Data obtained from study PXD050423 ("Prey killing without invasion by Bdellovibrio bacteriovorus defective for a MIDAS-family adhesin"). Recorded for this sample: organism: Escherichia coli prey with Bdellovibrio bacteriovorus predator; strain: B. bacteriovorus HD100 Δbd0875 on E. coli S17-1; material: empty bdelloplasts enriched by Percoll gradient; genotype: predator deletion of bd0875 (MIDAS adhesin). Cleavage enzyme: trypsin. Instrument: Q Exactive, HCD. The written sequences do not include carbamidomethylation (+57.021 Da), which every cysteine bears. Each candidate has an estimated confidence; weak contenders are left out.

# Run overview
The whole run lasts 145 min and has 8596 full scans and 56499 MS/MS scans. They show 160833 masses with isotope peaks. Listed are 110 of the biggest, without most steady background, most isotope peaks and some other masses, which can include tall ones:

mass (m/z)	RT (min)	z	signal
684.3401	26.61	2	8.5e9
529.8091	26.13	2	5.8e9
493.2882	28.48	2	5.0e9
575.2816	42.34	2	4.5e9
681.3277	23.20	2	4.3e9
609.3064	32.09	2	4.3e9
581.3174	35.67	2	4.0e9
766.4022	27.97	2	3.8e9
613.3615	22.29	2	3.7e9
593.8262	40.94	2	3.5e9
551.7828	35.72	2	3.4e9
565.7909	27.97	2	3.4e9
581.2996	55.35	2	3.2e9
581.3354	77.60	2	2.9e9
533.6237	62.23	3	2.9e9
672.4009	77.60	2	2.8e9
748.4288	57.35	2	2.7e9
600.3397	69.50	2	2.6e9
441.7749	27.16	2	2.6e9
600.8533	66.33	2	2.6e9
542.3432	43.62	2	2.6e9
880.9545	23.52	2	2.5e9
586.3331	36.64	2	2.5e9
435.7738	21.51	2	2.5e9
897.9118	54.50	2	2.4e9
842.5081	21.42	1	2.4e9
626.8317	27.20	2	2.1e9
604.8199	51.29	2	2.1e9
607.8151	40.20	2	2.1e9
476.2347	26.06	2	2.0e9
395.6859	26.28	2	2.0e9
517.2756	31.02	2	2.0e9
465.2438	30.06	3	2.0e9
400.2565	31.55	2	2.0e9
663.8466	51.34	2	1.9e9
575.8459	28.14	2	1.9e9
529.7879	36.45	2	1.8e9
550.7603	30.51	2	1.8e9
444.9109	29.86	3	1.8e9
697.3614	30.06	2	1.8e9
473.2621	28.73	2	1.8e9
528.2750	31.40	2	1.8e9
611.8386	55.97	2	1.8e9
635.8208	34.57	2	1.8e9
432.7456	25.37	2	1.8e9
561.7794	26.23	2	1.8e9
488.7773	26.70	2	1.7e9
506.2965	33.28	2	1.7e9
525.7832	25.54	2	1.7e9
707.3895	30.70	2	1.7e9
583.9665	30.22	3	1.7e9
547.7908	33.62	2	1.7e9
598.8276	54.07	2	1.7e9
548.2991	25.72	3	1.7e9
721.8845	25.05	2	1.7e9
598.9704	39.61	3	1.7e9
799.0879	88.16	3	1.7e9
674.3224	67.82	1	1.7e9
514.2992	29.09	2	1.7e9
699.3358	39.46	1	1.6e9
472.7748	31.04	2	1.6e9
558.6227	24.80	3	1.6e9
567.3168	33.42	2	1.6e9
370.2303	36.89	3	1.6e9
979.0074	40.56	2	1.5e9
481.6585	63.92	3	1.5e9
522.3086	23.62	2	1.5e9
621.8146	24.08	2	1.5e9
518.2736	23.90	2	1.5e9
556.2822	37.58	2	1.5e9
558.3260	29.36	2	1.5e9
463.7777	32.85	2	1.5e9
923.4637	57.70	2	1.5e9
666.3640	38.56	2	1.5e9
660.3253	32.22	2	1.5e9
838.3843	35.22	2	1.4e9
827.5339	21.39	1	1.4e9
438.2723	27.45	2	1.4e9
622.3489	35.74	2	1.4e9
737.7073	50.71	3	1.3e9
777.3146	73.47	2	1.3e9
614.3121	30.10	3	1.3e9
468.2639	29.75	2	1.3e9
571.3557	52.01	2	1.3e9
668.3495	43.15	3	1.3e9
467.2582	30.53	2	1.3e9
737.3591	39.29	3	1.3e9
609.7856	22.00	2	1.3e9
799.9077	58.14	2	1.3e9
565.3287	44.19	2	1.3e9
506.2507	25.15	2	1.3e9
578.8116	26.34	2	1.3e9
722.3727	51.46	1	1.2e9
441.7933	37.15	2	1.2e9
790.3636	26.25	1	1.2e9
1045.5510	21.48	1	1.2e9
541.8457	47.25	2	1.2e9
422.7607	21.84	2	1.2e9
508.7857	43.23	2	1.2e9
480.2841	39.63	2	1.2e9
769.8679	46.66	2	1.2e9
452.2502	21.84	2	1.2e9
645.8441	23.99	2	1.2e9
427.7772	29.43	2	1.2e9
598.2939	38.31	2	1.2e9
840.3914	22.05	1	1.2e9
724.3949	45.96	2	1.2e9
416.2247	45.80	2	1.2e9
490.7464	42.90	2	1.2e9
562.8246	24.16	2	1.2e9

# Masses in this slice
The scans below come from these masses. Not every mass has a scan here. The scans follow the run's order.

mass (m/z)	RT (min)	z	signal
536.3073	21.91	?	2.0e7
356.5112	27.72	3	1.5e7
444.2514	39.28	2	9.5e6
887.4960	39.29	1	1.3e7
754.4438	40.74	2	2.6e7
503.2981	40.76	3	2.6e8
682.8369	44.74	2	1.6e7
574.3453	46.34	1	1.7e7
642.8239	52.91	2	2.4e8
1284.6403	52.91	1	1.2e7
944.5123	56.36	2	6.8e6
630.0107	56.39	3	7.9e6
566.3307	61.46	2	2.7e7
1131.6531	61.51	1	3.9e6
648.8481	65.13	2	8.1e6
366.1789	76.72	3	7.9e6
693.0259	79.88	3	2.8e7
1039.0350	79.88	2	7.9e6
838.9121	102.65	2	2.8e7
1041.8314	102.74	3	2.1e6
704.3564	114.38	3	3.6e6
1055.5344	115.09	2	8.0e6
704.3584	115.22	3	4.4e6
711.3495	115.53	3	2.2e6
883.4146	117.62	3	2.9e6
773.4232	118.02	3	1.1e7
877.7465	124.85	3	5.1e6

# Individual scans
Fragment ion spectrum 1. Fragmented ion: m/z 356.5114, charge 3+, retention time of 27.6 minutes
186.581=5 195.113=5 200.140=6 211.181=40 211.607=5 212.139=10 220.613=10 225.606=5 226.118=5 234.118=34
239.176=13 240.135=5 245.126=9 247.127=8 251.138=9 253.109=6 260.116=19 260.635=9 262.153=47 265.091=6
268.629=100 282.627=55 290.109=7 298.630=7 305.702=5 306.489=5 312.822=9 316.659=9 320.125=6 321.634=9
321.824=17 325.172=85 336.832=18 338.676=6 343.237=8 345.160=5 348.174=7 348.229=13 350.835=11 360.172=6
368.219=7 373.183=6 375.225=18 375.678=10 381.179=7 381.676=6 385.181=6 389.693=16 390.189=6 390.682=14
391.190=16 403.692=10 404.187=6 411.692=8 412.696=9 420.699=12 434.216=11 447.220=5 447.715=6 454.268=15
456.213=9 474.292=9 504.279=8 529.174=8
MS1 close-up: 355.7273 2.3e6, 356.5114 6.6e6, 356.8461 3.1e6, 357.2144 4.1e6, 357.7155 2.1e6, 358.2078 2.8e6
Proposed peptide: no confident match

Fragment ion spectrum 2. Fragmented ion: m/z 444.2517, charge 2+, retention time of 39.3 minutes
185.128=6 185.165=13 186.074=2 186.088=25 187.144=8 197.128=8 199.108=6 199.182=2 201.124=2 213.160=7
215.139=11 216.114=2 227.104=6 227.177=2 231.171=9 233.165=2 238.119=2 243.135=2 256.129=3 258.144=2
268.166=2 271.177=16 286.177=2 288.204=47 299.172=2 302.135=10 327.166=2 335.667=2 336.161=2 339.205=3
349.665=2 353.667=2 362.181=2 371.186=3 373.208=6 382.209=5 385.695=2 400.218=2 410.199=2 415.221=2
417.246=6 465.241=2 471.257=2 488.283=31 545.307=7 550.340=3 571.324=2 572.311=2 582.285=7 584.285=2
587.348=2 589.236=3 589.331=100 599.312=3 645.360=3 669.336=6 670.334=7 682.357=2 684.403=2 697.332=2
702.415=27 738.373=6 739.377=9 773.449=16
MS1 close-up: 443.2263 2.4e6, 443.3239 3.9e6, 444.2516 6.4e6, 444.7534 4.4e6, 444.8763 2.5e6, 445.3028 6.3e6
Proposed peptide: (carb)-AAITAEIR
Match confidence: very likely, 85%
Competing matches: n/a
Peak identities:
288.204	y2
417.246	y3
488.283	y4
589.331	y5
702.415	y6
773.449	y7
186.088	b2
299.172	b3
400.218	b4
471.257	b5
571.324	y5-H2O
684.403	y6-H2O
382.209	b4-H2O
582.285	b6-H2O
271.177	a3
185.128	int AI
187.144	int IT-CO
197.128	int IT-H2O
215.139	int IT
243.135	int EI
268.166	int AIT-H2O
286.177	int AIT
302.135	int TAE
415.221	int ITAE

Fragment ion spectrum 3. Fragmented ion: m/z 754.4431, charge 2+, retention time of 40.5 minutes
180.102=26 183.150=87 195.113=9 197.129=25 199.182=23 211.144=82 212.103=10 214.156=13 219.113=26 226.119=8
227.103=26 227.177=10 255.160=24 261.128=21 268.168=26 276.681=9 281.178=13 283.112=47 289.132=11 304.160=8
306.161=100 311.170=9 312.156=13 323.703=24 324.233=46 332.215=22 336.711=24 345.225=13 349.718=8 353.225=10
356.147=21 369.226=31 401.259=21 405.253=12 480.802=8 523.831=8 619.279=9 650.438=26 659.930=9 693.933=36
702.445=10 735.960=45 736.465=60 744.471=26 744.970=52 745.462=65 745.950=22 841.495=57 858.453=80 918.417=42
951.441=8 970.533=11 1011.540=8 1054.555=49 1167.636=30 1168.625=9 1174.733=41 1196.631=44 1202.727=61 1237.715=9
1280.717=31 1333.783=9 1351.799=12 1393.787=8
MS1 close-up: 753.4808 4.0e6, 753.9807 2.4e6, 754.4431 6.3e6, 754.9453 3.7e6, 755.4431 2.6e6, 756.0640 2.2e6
Proposed peptide: PILIGRPNVIEMR
Match confidence: near certain, 99%
Competing matches: n/a
Peak identities:
306.161	y2
858.453	y7
211.144	b2
324.233	b3
650.438	b6
480.802	b9++
1202.727	b11
1333.783	b12
289.132	y2-NH3
1054.555	y9-NH3
1167.636	y10-NH3
1280.717	y11-NH3
1393.787	y12-NH3
183.150	a2
1174.733	a11
311.170	int PNV

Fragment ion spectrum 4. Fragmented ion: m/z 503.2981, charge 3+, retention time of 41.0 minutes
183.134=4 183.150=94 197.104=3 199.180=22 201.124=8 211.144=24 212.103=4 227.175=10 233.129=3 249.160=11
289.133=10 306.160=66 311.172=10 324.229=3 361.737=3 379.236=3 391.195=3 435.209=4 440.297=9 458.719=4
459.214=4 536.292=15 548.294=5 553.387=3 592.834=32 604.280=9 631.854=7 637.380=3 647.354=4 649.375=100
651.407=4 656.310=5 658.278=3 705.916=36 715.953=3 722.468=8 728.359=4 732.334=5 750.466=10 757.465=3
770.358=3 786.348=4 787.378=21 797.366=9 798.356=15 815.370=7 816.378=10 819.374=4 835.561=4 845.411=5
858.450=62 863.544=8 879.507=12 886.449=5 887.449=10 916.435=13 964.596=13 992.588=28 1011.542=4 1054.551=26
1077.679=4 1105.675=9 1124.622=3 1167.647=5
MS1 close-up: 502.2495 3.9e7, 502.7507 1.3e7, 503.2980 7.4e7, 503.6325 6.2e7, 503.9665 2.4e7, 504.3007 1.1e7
Same neutral mass as scan 3, at another charge. Shared peaks include scan 3's b2, b3, y2 and y7.
Proposed peptide: PILIGRPNVIEMR
Match confidence: near certain, 99%
Competing matches: n/a
Peak identities:
306.160	y2
548.294	y4
647.354	y5
858.450	y7
536.292	y9++
592.834	y10++
649.375	y11++
705.916	y12++
211.144	b2
324.229	b3
289.133	y2-NH3
1054.551	y9-NH3
183.150	a2
199.180	int IL-CO
212.103	int PN
227.175	int IL
311.172	int PNV
440.297	int LIGR

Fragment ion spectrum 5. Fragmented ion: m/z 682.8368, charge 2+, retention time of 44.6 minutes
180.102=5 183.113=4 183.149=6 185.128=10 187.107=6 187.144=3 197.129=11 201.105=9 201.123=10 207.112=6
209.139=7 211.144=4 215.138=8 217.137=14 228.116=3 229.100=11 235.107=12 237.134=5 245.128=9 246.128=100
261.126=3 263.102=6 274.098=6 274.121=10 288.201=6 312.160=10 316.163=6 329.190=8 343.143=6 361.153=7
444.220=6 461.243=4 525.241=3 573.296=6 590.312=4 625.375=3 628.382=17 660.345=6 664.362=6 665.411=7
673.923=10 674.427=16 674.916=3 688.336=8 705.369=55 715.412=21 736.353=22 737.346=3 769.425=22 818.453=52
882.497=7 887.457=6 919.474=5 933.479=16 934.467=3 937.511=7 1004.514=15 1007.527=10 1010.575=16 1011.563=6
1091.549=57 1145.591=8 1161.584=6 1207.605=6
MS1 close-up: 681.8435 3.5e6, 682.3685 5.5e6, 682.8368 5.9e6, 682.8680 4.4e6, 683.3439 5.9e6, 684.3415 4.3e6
Proposed peptide: CISADLPFAQSR
Match confidence: near certain, 99%
Competing matches: n/a
Peak identities:
461.243	y4
705.369	y6
818.453	y7
933.479	y8
1004.514	y9
1091.549	y10
274.121	b2
361.153	b3
245.128	y2-NH3
444.220	y4-NH3
590.312	y5-H2O
688.336	y6-NH3
343.143	b3-H2O
246.128	a2
183.113	int IS-H2O
183.149	int LP-CO
201.123	int IS
211.144	int LP
316.163	int PFA

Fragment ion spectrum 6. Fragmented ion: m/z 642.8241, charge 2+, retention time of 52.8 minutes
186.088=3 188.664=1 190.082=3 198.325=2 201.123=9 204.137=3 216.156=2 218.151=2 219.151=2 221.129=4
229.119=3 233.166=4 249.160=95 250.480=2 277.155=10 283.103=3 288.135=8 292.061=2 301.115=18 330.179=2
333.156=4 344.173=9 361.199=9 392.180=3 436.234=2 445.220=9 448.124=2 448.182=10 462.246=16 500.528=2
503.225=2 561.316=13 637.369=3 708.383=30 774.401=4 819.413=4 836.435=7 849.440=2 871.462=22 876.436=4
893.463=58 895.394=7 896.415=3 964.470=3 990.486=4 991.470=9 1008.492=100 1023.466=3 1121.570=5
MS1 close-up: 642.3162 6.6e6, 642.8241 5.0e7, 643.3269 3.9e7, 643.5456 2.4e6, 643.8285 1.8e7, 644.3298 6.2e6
Proposed peptide: YIDGQFVTWR
Match confidence: near certain, 99%
Competing matches: n/a
Peak identities:
361.199	y2
462.246	y3
561.316	y4
708.383	y5
836.435	y6
893.463	y7
1008.492	y8
1121.570	y9
277.155	b2
392.180	b3
344.173	y2-NH3
445.220	y3-NH3
819.413	y6-NH3
876.436	y7-NH3
990.486	y8-H2O
991.470	y8-NH3
249.160	a2
186.088	int GQ
201.123	int VT
229.119	int ID
288.135	int TW
301.115	int DGQ
333.156	int GQF
448.182	int DGQF

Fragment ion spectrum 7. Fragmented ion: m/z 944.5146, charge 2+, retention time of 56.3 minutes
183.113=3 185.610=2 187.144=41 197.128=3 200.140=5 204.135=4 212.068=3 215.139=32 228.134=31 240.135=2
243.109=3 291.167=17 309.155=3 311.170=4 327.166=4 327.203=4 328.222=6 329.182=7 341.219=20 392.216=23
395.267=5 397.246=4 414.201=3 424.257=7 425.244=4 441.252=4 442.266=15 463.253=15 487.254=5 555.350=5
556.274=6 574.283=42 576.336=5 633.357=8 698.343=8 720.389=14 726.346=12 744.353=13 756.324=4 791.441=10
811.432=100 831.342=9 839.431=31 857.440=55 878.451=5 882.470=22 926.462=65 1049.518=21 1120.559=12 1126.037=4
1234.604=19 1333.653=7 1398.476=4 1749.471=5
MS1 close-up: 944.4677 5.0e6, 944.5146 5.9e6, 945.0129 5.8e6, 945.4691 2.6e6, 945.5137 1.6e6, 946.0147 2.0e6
Proposed peptide: TILNLVNAGNSASGLATSGK
Match confidence: near certain, 99%
Competing matches: n/a
Peak identities:
204.135	y2
291.167	y3
392.216	y4
463.253	y5
576.336	y6
633.357	y7
720.389	y8
878.451	y10
1049.518	y12
1120.559	y13
1234.604	y14
1333.653	y15
215.139	b2
328.222	b3
442.266	b4
555.350	b5
197.128	b2-H2O
424.257	b4-H2O
425.244	b4-NH3
187.144	a2
243.109	int NAG
327.203	int NLV
329.182	int ASGL
341.219	int ILN

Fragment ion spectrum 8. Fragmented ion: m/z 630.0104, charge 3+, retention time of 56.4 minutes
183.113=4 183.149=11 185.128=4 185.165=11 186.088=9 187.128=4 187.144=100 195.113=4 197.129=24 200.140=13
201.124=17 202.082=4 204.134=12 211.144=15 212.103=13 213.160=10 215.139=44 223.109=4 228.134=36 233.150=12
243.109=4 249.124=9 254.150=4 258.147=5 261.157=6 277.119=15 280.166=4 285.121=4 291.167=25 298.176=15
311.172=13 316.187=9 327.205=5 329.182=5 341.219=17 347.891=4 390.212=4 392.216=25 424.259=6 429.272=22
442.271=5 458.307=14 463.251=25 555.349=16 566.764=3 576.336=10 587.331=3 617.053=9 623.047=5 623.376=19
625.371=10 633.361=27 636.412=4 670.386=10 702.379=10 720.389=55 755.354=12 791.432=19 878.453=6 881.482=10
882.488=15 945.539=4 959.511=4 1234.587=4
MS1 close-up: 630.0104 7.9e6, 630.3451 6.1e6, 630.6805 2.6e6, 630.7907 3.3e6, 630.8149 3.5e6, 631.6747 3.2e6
The same neutral mass as scan 7, in a different charge state and at about the same time. The peaks in common include that scan's y3, y4, y5, y6, y7, y8, y10 and y14.
Proposed peptide: TILNLVNAGNSASGLATSGK
Match confidence: near certain, 98%
Competing matches: n/a
Peak identities:
204.134	y2
291.167	y3
392.216	y4
463.251	y5
576.336	y6
633.361	y7
720.389	y8
791.432	y9
878.453	y10
1234.587	y14
215.139	b2
442.271	b4
555.349	b5
702.379	y8-H2O
197.129	b2-H2O
424.259	b4-H2O
636.412	b6-H2O
187.144	a2
185.128	int LA
185.165	int LV-CO
186.088	int NA
200.140	int LN-CO
202.082	int NS
213.160	int LV
228.134	int LN
243.109	int NAG
258.147	int SGL
327.205	int NLV
329.182	int ASGL
341.219	int ILN

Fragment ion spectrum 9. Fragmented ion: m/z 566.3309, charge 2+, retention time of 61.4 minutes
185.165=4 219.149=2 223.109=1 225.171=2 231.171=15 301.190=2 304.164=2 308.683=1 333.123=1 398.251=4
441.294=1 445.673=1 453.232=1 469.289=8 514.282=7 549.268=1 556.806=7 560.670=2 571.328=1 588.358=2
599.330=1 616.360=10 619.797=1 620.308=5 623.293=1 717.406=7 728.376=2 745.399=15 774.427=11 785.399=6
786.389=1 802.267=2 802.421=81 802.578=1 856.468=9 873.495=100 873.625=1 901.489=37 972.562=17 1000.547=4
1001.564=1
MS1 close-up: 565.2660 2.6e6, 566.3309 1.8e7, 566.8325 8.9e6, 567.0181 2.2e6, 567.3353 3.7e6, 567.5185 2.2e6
Proposed peptide: RLQAFEGVVI
Match confidence: near certain, 99%
Competing matches: n/a
Peak identities:
231.171	y2
398.251	b3
469.289	b4
616.360	b5
308.683	b5++
745.399	b6
802.421	b7
901.489	b8
599.330	b5-NH3
728.376	b6-NH3
785.399	b7-NH3
441.294	a4
588.358	a5
717.406	a6
774.427	a7
873.495	a8

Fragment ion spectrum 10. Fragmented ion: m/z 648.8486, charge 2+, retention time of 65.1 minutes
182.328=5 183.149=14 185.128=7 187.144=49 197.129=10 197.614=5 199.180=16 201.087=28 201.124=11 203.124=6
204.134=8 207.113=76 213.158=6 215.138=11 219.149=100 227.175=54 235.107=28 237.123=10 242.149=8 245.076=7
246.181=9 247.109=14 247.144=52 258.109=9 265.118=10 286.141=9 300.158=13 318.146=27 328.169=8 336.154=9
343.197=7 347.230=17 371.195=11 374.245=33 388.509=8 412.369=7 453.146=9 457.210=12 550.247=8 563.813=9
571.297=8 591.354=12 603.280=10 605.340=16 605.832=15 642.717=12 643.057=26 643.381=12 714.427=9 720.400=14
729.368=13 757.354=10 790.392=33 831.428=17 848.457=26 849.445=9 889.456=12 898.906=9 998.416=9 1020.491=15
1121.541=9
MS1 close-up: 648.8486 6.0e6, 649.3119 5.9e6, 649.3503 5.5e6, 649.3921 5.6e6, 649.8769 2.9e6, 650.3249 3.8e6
Proposed peptide: AYTLQEMLTVK
Match confidence: near certain, 99%
Competing matches: n/a
Peak identities:
246.181	y2
347.230	y3
591.354	y5
720.400	y6
848.457	y7
235.107	b2
336.154	b3
831.428	y7-NH3
318.146	b3-H2O
207.113	a2
343.197	int TLQ
371.195	int LQE

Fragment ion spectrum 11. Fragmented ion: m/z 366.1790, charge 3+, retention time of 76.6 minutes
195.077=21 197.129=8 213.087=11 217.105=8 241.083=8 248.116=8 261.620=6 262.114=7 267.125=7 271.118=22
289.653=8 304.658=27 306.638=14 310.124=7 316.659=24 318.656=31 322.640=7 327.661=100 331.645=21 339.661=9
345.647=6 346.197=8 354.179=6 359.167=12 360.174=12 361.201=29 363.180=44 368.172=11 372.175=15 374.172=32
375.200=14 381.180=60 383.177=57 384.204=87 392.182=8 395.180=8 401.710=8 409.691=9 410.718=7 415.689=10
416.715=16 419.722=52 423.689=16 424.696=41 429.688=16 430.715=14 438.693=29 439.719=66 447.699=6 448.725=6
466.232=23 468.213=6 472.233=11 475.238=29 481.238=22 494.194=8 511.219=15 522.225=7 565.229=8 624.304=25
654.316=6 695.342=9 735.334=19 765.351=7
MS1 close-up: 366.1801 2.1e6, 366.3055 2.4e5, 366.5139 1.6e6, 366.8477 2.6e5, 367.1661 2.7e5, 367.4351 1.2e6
Proposed peptide: no reliable match

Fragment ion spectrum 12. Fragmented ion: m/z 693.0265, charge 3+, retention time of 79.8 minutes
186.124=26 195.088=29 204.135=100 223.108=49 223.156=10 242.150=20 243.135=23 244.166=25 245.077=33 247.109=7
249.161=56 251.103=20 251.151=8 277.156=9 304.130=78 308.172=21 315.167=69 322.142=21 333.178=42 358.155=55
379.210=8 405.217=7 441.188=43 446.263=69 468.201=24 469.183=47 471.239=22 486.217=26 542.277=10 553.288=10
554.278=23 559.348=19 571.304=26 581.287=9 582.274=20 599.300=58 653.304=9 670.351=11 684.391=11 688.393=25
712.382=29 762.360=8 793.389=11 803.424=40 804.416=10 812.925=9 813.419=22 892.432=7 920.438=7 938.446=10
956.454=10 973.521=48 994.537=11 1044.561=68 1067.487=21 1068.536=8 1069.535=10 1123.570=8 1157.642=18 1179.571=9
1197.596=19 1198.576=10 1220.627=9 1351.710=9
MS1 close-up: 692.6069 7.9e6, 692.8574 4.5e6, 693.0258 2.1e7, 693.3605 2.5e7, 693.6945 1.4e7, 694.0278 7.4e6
Proposed peptide: ASYLQYGHIAGIDEILEGK
Match confidence: near certain, 99%
Competing matches: n/a
Peak identities:
204.135	y2
333.178	y3
446.263	y4
559.348	y5
688.393	y6
803.424	y7
973.521	y9
1044.561	y10
1157.642	y11
1351.710	y13
322.142	b3
920.438	b8
581.287	b11++
186.124	y2-H2O
315.167	y3-H2O
812.925	y15-H2O++
813.419	y15-NH3++
304.130	b3-H2O
892.432	a8
195.088	int GH
223.108	int SY-CO
223.156	int HI-CO
242.150	int LQ
243.135	int EI
245.077	int DE
249.161	int YL-CO
251.103	int SY
251.151	int HI
277.156	int YL
308.172	int GHI
358.155	int YGH
379.210	int GHIA
405.217	int YLQ
471.239	int YGHI

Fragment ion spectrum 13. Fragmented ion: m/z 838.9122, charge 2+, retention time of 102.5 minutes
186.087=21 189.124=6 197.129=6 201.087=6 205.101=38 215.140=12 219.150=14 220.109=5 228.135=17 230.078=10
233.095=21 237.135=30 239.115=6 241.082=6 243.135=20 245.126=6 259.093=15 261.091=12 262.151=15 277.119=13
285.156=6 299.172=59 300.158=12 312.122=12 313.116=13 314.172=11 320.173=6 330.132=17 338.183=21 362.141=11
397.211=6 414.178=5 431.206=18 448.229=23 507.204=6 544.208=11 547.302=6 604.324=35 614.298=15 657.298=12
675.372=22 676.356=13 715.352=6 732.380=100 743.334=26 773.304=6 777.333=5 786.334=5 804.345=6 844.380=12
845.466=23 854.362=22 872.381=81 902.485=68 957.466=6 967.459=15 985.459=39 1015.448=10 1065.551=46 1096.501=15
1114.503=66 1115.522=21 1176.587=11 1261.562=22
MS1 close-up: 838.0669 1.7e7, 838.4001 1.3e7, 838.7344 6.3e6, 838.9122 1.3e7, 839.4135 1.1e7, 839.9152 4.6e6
Proposed peptide: VHTFEEEIEFVQGL
Match confidence: near certain, 99%
Competing matches: n/a
Peak identities:
189.124	y2
237.135	b2
338.183	b3
614.298	b5
743.334	b6
872.381	b7
985.459	b8
1114.503	b9
1261.562	b10
299.172	y3-H2O
300.158	y3-NH3
320.173	b3-H2O
854.362	b7-H2O
967.459	b8-H2O
1096.501	b9-H2O
844.380	a7
957.466	a8
285.156	int VQG

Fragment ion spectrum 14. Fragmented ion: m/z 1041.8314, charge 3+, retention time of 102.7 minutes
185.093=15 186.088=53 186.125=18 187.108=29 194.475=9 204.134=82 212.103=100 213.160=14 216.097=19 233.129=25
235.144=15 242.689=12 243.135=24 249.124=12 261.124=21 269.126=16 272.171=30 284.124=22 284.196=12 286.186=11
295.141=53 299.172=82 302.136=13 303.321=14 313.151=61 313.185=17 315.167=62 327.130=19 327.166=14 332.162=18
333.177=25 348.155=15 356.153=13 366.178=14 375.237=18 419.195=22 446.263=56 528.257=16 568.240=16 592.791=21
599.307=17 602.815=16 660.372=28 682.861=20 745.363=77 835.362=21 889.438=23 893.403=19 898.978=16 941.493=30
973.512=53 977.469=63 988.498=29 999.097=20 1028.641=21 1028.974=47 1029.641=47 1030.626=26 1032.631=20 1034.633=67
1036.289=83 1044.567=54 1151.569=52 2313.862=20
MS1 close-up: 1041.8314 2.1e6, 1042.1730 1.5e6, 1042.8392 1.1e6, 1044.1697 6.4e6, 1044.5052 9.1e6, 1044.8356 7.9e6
Proposed peptide: ANIMPGEPGFAADDSVGVLEYVNDEGVTVR via the M+2 peak
Match confidence: toss-up, 60%
Competing matches: n/a
Peak identities:
375.237	y3
660.372	y6
889.438	y8
988.498	y9
1151.569	y10
186.088	b2
299.172	b3

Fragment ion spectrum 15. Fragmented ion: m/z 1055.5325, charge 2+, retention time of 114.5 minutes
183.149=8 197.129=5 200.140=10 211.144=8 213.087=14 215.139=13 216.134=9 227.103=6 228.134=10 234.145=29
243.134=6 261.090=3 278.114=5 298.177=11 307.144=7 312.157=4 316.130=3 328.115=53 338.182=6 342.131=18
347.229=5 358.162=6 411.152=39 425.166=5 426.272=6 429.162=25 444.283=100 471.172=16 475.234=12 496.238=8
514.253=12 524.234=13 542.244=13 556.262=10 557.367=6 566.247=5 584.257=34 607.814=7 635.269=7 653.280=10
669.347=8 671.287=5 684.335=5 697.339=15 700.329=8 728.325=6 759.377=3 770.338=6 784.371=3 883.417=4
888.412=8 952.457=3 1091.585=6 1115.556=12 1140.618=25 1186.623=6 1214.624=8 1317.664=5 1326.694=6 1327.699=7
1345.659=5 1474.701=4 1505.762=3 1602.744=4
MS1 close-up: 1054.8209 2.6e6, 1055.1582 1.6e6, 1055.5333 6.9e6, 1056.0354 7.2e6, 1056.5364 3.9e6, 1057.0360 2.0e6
Proposed peptide: ELPDDTLWPEDELIPLSK
Match confidence: very likely, 90%
Competing matches: n/a
Peak identities:
234.145	y2
347.229	y3
444.283	y4
557.367	y5
1140.618	y10
1326.694	y11
243.134	b2
671.287	b6
784.371	b7
216.134	y2-H2O
426.272	y4-H2O
653.280	b6-H2O
215.139	a2
298.177	int PLS
328.115	int PDD
342.131	int PED
358.162	int DEL
429.162	int PDDT
471.172	int PEDE
542.244	int PDDTL
584.257	int PEDEL
697.339	int PEDELI
728.325	int PDDTLW
1327.699	y11 iso1

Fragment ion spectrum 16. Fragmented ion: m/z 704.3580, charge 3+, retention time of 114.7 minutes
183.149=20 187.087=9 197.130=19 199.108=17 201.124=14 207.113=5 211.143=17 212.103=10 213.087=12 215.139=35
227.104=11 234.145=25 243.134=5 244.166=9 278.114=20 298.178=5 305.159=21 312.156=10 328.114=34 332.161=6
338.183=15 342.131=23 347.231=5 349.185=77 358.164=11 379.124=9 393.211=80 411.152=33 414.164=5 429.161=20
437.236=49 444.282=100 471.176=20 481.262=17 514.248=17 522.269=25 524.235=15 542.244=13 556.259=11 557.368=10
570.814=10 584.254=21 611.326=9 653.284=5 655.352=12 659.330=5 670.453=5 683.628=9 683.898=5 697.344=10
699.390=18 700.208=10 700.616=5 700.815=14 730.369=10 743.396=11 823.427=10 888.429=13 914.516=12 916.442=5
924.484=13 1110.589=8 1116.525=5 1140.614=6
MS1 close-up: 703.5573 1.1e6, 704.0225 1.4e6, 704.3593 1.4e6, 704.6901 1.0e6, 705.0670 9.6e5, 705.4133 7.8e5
Proposed peptide: ELPDDTLWPEDELIPLSK via the M+1 peak
Match confidence: very likely, 90%
Competing matches: n/a
Peak identities:
234.145	y2
347.231	y3
444.282	y4
557.368	y5
670.453	y6
914.516	y8
1140.614	y10
570.814	y10++
243.134	b2
653.284	b6-H2O
215.139	a2

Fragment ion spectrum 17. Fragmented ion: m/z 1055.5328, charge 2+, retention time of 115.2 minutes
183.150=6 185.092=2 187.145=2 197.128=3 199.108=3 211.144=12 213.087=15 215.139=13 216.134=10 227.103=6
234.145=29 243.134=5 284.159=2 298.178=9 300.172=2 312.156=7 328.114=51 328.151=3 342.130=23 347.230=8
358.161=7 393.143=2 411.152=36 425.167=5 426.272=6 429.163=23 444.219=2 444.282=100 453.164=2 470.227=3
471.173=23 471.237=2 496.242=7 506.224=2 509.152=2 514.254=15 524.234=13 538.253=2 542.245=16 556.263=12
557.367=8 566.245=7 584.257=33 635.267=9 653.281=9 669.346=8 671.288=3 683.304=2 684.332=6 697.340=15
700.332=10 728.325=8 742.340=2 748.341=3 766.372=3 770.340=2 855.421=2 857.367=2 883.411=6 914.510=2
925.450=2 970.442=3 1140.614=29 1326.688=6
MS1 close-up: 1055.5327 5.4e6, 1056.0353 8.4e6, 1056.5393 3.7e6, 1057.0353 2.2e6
Same precursor as scan 15. Recurring here: that scan's b2, b6, y2, y3, y4, y5, y10 and y11.
Proposed peptide: ELPDDTLWPEDELIPLSK
Match confidence: very likely, 95%
Competing matches: n/a
Peak identities:
234.145	y2
347.230	y3
444.282	y4
557.367	y5
914.510	y8
1140.614	y10
1326.688	y11
243.134	b2
671.288	b6
970.442	b8
216.134	y2-H2O
426.272	y4-H2O
653.281	b6-H2O
766.372	b7-H2O
215.139	a2
298.178	int PLS
328.114	int PDD
342.130	int PED
358.161	int DEL
429.163	int PDDT
471.173	int PEDE
542.245	int PDDTL
584.257	int PEDEL
697.340	int PEDELI
728.325	int PDDTLW

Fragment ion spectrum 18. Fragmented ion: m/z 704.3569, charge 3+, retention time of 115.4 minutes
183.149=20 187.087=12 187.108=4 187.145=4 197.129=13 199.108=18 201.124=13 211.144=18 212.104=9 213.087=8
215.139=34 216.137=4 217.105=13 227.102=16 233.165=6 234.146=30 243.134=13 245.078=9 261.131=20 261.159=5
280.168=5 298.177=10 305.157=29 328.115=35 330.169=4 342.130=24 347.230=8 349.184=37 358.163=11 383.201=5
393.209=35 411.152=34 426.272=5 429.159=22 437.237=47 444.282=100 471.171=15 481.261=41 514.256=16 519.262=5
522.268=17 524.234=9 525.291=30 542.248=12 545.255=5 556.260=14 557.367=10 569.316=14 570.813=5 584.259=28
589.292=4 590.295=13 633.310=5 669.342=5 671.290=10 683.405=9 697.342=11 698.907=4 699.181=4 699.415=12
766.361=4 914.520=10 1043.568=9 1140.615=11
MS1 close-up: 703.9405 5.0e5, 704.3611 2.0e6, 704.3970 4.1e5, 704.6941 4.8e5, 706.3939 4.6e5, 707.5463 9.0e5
Proposed peptide: ELPDDTLWPEDELIPLSK via the M+1 peak
Match confidence: near certain, 99%
Competing matches: n/a
Peak identities:
234.146	y2
347.230	y3
444.282	y4
557.367	y5
914.520	y8
1043.568	y9
1140.615	y10
570.813	y10++
243.134	b2
671.290	b6
216.137	y2-H2O
426.272	y4-H2O
766.361	b7-H2O
215.139	a2
280.168	int PLS-H2O
298.177	int PLS
328.115	int PDD
330.169	int DTL
342.130	int PED
358.163	int DEL
471.171	int PEDE
542.248	int PDDTL
584.259	int PEDEL
697.342	int PEDELI

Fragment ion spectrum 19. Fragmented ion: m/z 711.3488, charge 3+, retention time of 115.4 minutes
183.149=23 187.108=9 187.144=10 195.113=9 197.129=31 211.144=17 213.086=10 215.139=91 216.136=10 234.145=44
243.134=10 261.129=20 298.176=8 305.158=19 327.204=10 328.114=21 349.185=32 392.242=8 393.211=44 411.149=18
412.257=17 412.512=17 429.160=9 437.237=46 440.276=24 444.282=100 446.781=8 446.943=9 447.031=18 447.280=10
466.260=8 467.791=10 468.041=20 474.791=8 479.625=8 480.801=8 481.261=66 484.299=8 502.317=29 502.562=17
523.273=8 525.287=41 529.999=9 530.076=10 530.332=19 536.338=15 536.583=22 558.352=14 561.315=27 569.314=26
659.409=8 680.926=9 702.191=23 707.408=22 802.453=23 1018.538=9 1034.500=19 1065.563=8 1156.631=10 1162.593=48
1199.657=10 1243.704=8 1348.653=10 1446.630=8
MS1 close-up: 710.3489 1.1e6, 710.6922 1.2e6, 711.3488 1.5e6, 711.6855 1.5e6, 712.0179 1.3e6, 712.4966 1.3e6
Proposed peptide: ELPDDTLWPEDELIPLSK plus a sodium ion in place of a proton (+21.982 Da), site not determined
Match confidence: toss-up, 40%
Competing matches: n/a
Peak identities:
234.145	y2
444.282	y4
1065.563	y9
1162.593	y10
243.134	b2
216.136	y2-H2O
215.139	a2
298.176	int PLS
328.114	int PDD
429.160	int PDDT

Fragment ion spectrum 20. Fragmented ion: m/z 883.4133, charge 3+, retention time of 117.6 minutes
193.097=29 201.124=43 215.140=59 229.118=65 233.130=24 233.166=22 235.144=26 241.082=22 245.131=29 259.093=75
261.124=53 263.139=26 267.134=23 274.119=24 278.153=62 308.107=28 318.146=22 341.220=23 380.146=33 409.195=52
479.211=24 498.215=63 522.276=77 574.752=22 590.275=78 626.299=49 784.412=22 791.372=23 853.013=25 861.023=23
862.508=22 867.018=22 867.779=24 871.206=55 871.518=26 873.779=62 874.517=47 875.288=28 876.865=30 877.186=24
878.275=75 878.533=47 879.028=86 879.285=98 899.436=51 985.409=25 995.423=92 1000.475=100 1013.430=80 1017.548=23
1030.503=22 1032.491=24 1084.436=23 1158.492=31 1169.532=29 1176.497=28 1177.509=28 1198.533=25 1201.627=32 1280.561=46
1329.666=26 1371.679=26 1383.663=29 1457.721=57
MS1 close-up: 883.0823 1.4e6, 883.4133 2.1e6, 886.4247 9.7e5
Proposed peptide: VM(ox)ELHNDGTYVEEITDYVLMMK via the M+2 peak
Match confidence: very likely, 90%
Competing matches: n/a
Peak identities:
278.153	y2
409.195	y3
522.276	y4
784.412	y6
899.436	y7
1000.475	y8
1371.679	y11
626.299	b5
1013.430	b9
1176.497	b10
261.124	y2-NH3
791.372	b7-CH4SO
995.423	b9-H2O
498.215	b9-H2O++
1158.492	b10-H2O
380.146	int TDY
479.211	int TDYV
1177.509	b10 iso1

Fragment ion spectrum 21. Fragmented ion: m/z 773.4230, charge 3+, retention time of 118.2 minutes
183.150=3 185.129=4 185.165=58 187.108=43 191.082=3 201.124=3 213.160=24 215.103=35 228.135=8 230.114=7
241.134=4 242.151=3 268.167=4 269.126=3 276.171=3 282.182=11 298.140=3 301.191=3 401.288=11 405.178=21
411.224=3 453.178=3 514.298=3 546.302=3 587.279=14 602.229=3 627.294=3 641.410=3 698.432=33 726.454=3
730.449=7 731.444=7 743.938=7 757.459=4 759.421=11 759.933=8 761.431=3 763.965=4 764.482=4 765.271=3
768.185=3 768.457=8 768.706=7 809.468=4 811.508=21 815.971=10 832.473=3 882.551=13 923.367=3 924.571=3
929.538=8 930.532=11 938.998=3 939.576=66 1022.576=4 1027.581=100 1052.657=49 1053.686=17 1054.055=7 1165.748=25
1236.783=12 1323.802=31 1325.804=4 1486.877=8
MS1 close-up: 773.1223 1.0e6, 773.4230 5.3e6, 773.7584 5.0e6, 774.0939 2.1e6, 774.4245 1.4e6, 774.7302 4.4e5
Proposed peptide: VIAGTGSDMYSAIIGAIGALRGPK
Match confidence: near certain, 99%
Competing matches: n/a
Peak identities:
301.191	y3
641.410	y6
698.432	y7
811.508	y8
882.551	y9
939.576	y10
1052.657	y11
1165.748	y12
1236.783	y13
1323.802	y14
1486.877	y15
743.938	y15++
809.468	y16++
938.998	y19++
213.160	b2
185.165	a2
185.129	int IA
230.114	int AGT
242.151	int IAG
453.178	int MYSA

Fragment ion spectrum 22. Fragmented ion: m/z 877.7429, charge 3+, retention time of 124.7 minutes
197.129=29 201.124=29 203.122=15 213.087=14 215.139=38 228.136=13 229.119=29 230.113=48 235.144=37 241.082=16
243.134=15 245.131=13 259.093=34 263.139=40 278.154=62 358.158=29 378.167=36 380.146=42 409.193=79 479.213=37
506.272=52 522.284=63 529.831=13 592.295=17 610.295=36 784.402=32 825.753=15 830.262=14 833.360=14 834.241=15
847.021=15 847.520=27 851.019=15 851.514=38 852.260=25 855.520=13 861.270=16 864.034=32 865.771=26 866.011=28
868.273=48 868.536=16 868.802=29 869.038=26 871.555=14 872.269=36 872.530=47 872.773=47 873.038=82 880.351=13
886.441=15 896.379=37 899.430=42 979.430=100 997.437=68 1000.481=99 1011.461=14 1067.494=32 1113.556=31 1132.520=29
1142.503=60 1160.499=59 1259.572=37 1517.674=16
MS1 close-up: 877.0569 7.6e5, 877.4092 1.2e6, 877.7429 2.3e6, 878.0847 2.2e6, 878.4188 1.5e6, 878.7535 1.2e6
Proposed peptide: VMELHNDGTYVEEITDYVLMMK via the M+1 peak
Match confidence: near certain, 98%
Competing matches: n/a
Peak identities:
278.154	y2
409.193	y3
522.284	y4
784.402	y6
899.430	y7
1000.481	y8
1113.556	y9
610.295	b5
896.379	b8
997.437	b9
1160.499	b10
1259.572	b11
1517.674	b13
592.295	b5-H2O
979.430	b9-H2O
1142.503	b10-H2O
203.122	a2
358.158	int VEE
378.167	int DYV
380.146	int TDY
479.213	int TDYV

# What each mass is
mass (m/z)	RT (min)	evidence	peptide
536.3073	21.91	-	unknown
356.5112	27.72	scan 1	unknown
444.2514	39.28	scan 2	(carb)-AAITAEIR
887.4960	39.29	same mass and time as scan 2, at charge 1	(carb)-AAITAEIR
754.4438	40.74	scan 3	PILIGRPNVIEMR
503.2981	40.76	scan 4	PILIGRPNVIEMR
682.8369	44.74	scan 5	CISADLPFAQSR
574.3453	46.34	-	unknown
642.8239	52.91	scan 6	YIDGQFVTWR
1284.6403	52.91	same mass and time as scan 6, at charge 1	YIDGQFVTWR
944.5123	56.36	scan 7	TILNLVNAGNSASGLATSGK
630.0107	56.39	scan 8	TILNLVNAGNSASGLATSGK
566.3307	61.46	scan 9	RLQAFEGVVI
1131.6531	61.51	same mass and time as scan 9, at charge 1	RLQAFEGVVI
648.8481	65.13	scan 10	AYTLQEMLTVK
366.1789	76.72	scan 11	unknown
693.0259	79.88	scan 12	ASYLQYGHIAGIDEILEGK
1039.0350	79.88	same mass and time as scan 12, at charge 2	ASYLQYGHIAGIDEILEGK
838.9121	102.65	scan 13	VHTFEEEIEFVQGL
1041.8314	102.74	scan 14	ANIMPGEPGFAADDSVGVLEYVNDEGVTVR via the M+2 peak (uncertain)
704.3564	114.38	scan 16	ELPDDTLWPEDELIPLSK via the M+1 peak
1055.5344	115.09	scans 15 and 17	ELPDDTLWPEDELIPLSK
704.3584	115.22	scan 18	ELPDDTLWPEDELIPLSK via the M+1 peak
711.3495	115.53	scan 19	ELPDDTLWPEDELIPLSK with a sodium ion in place of a proton (+21.982 Da); the site is not settled (only a guess)
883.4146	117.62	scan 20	VM(ox)ELHNDGTYVEEITDYVLMMK via the M+2 peak
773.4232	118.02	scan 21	VIAGTGSDMYSAIIGAIGALRGPK
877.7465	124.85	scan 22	VMELHNDGTYVEEITDYVLMMK via the M+1 peak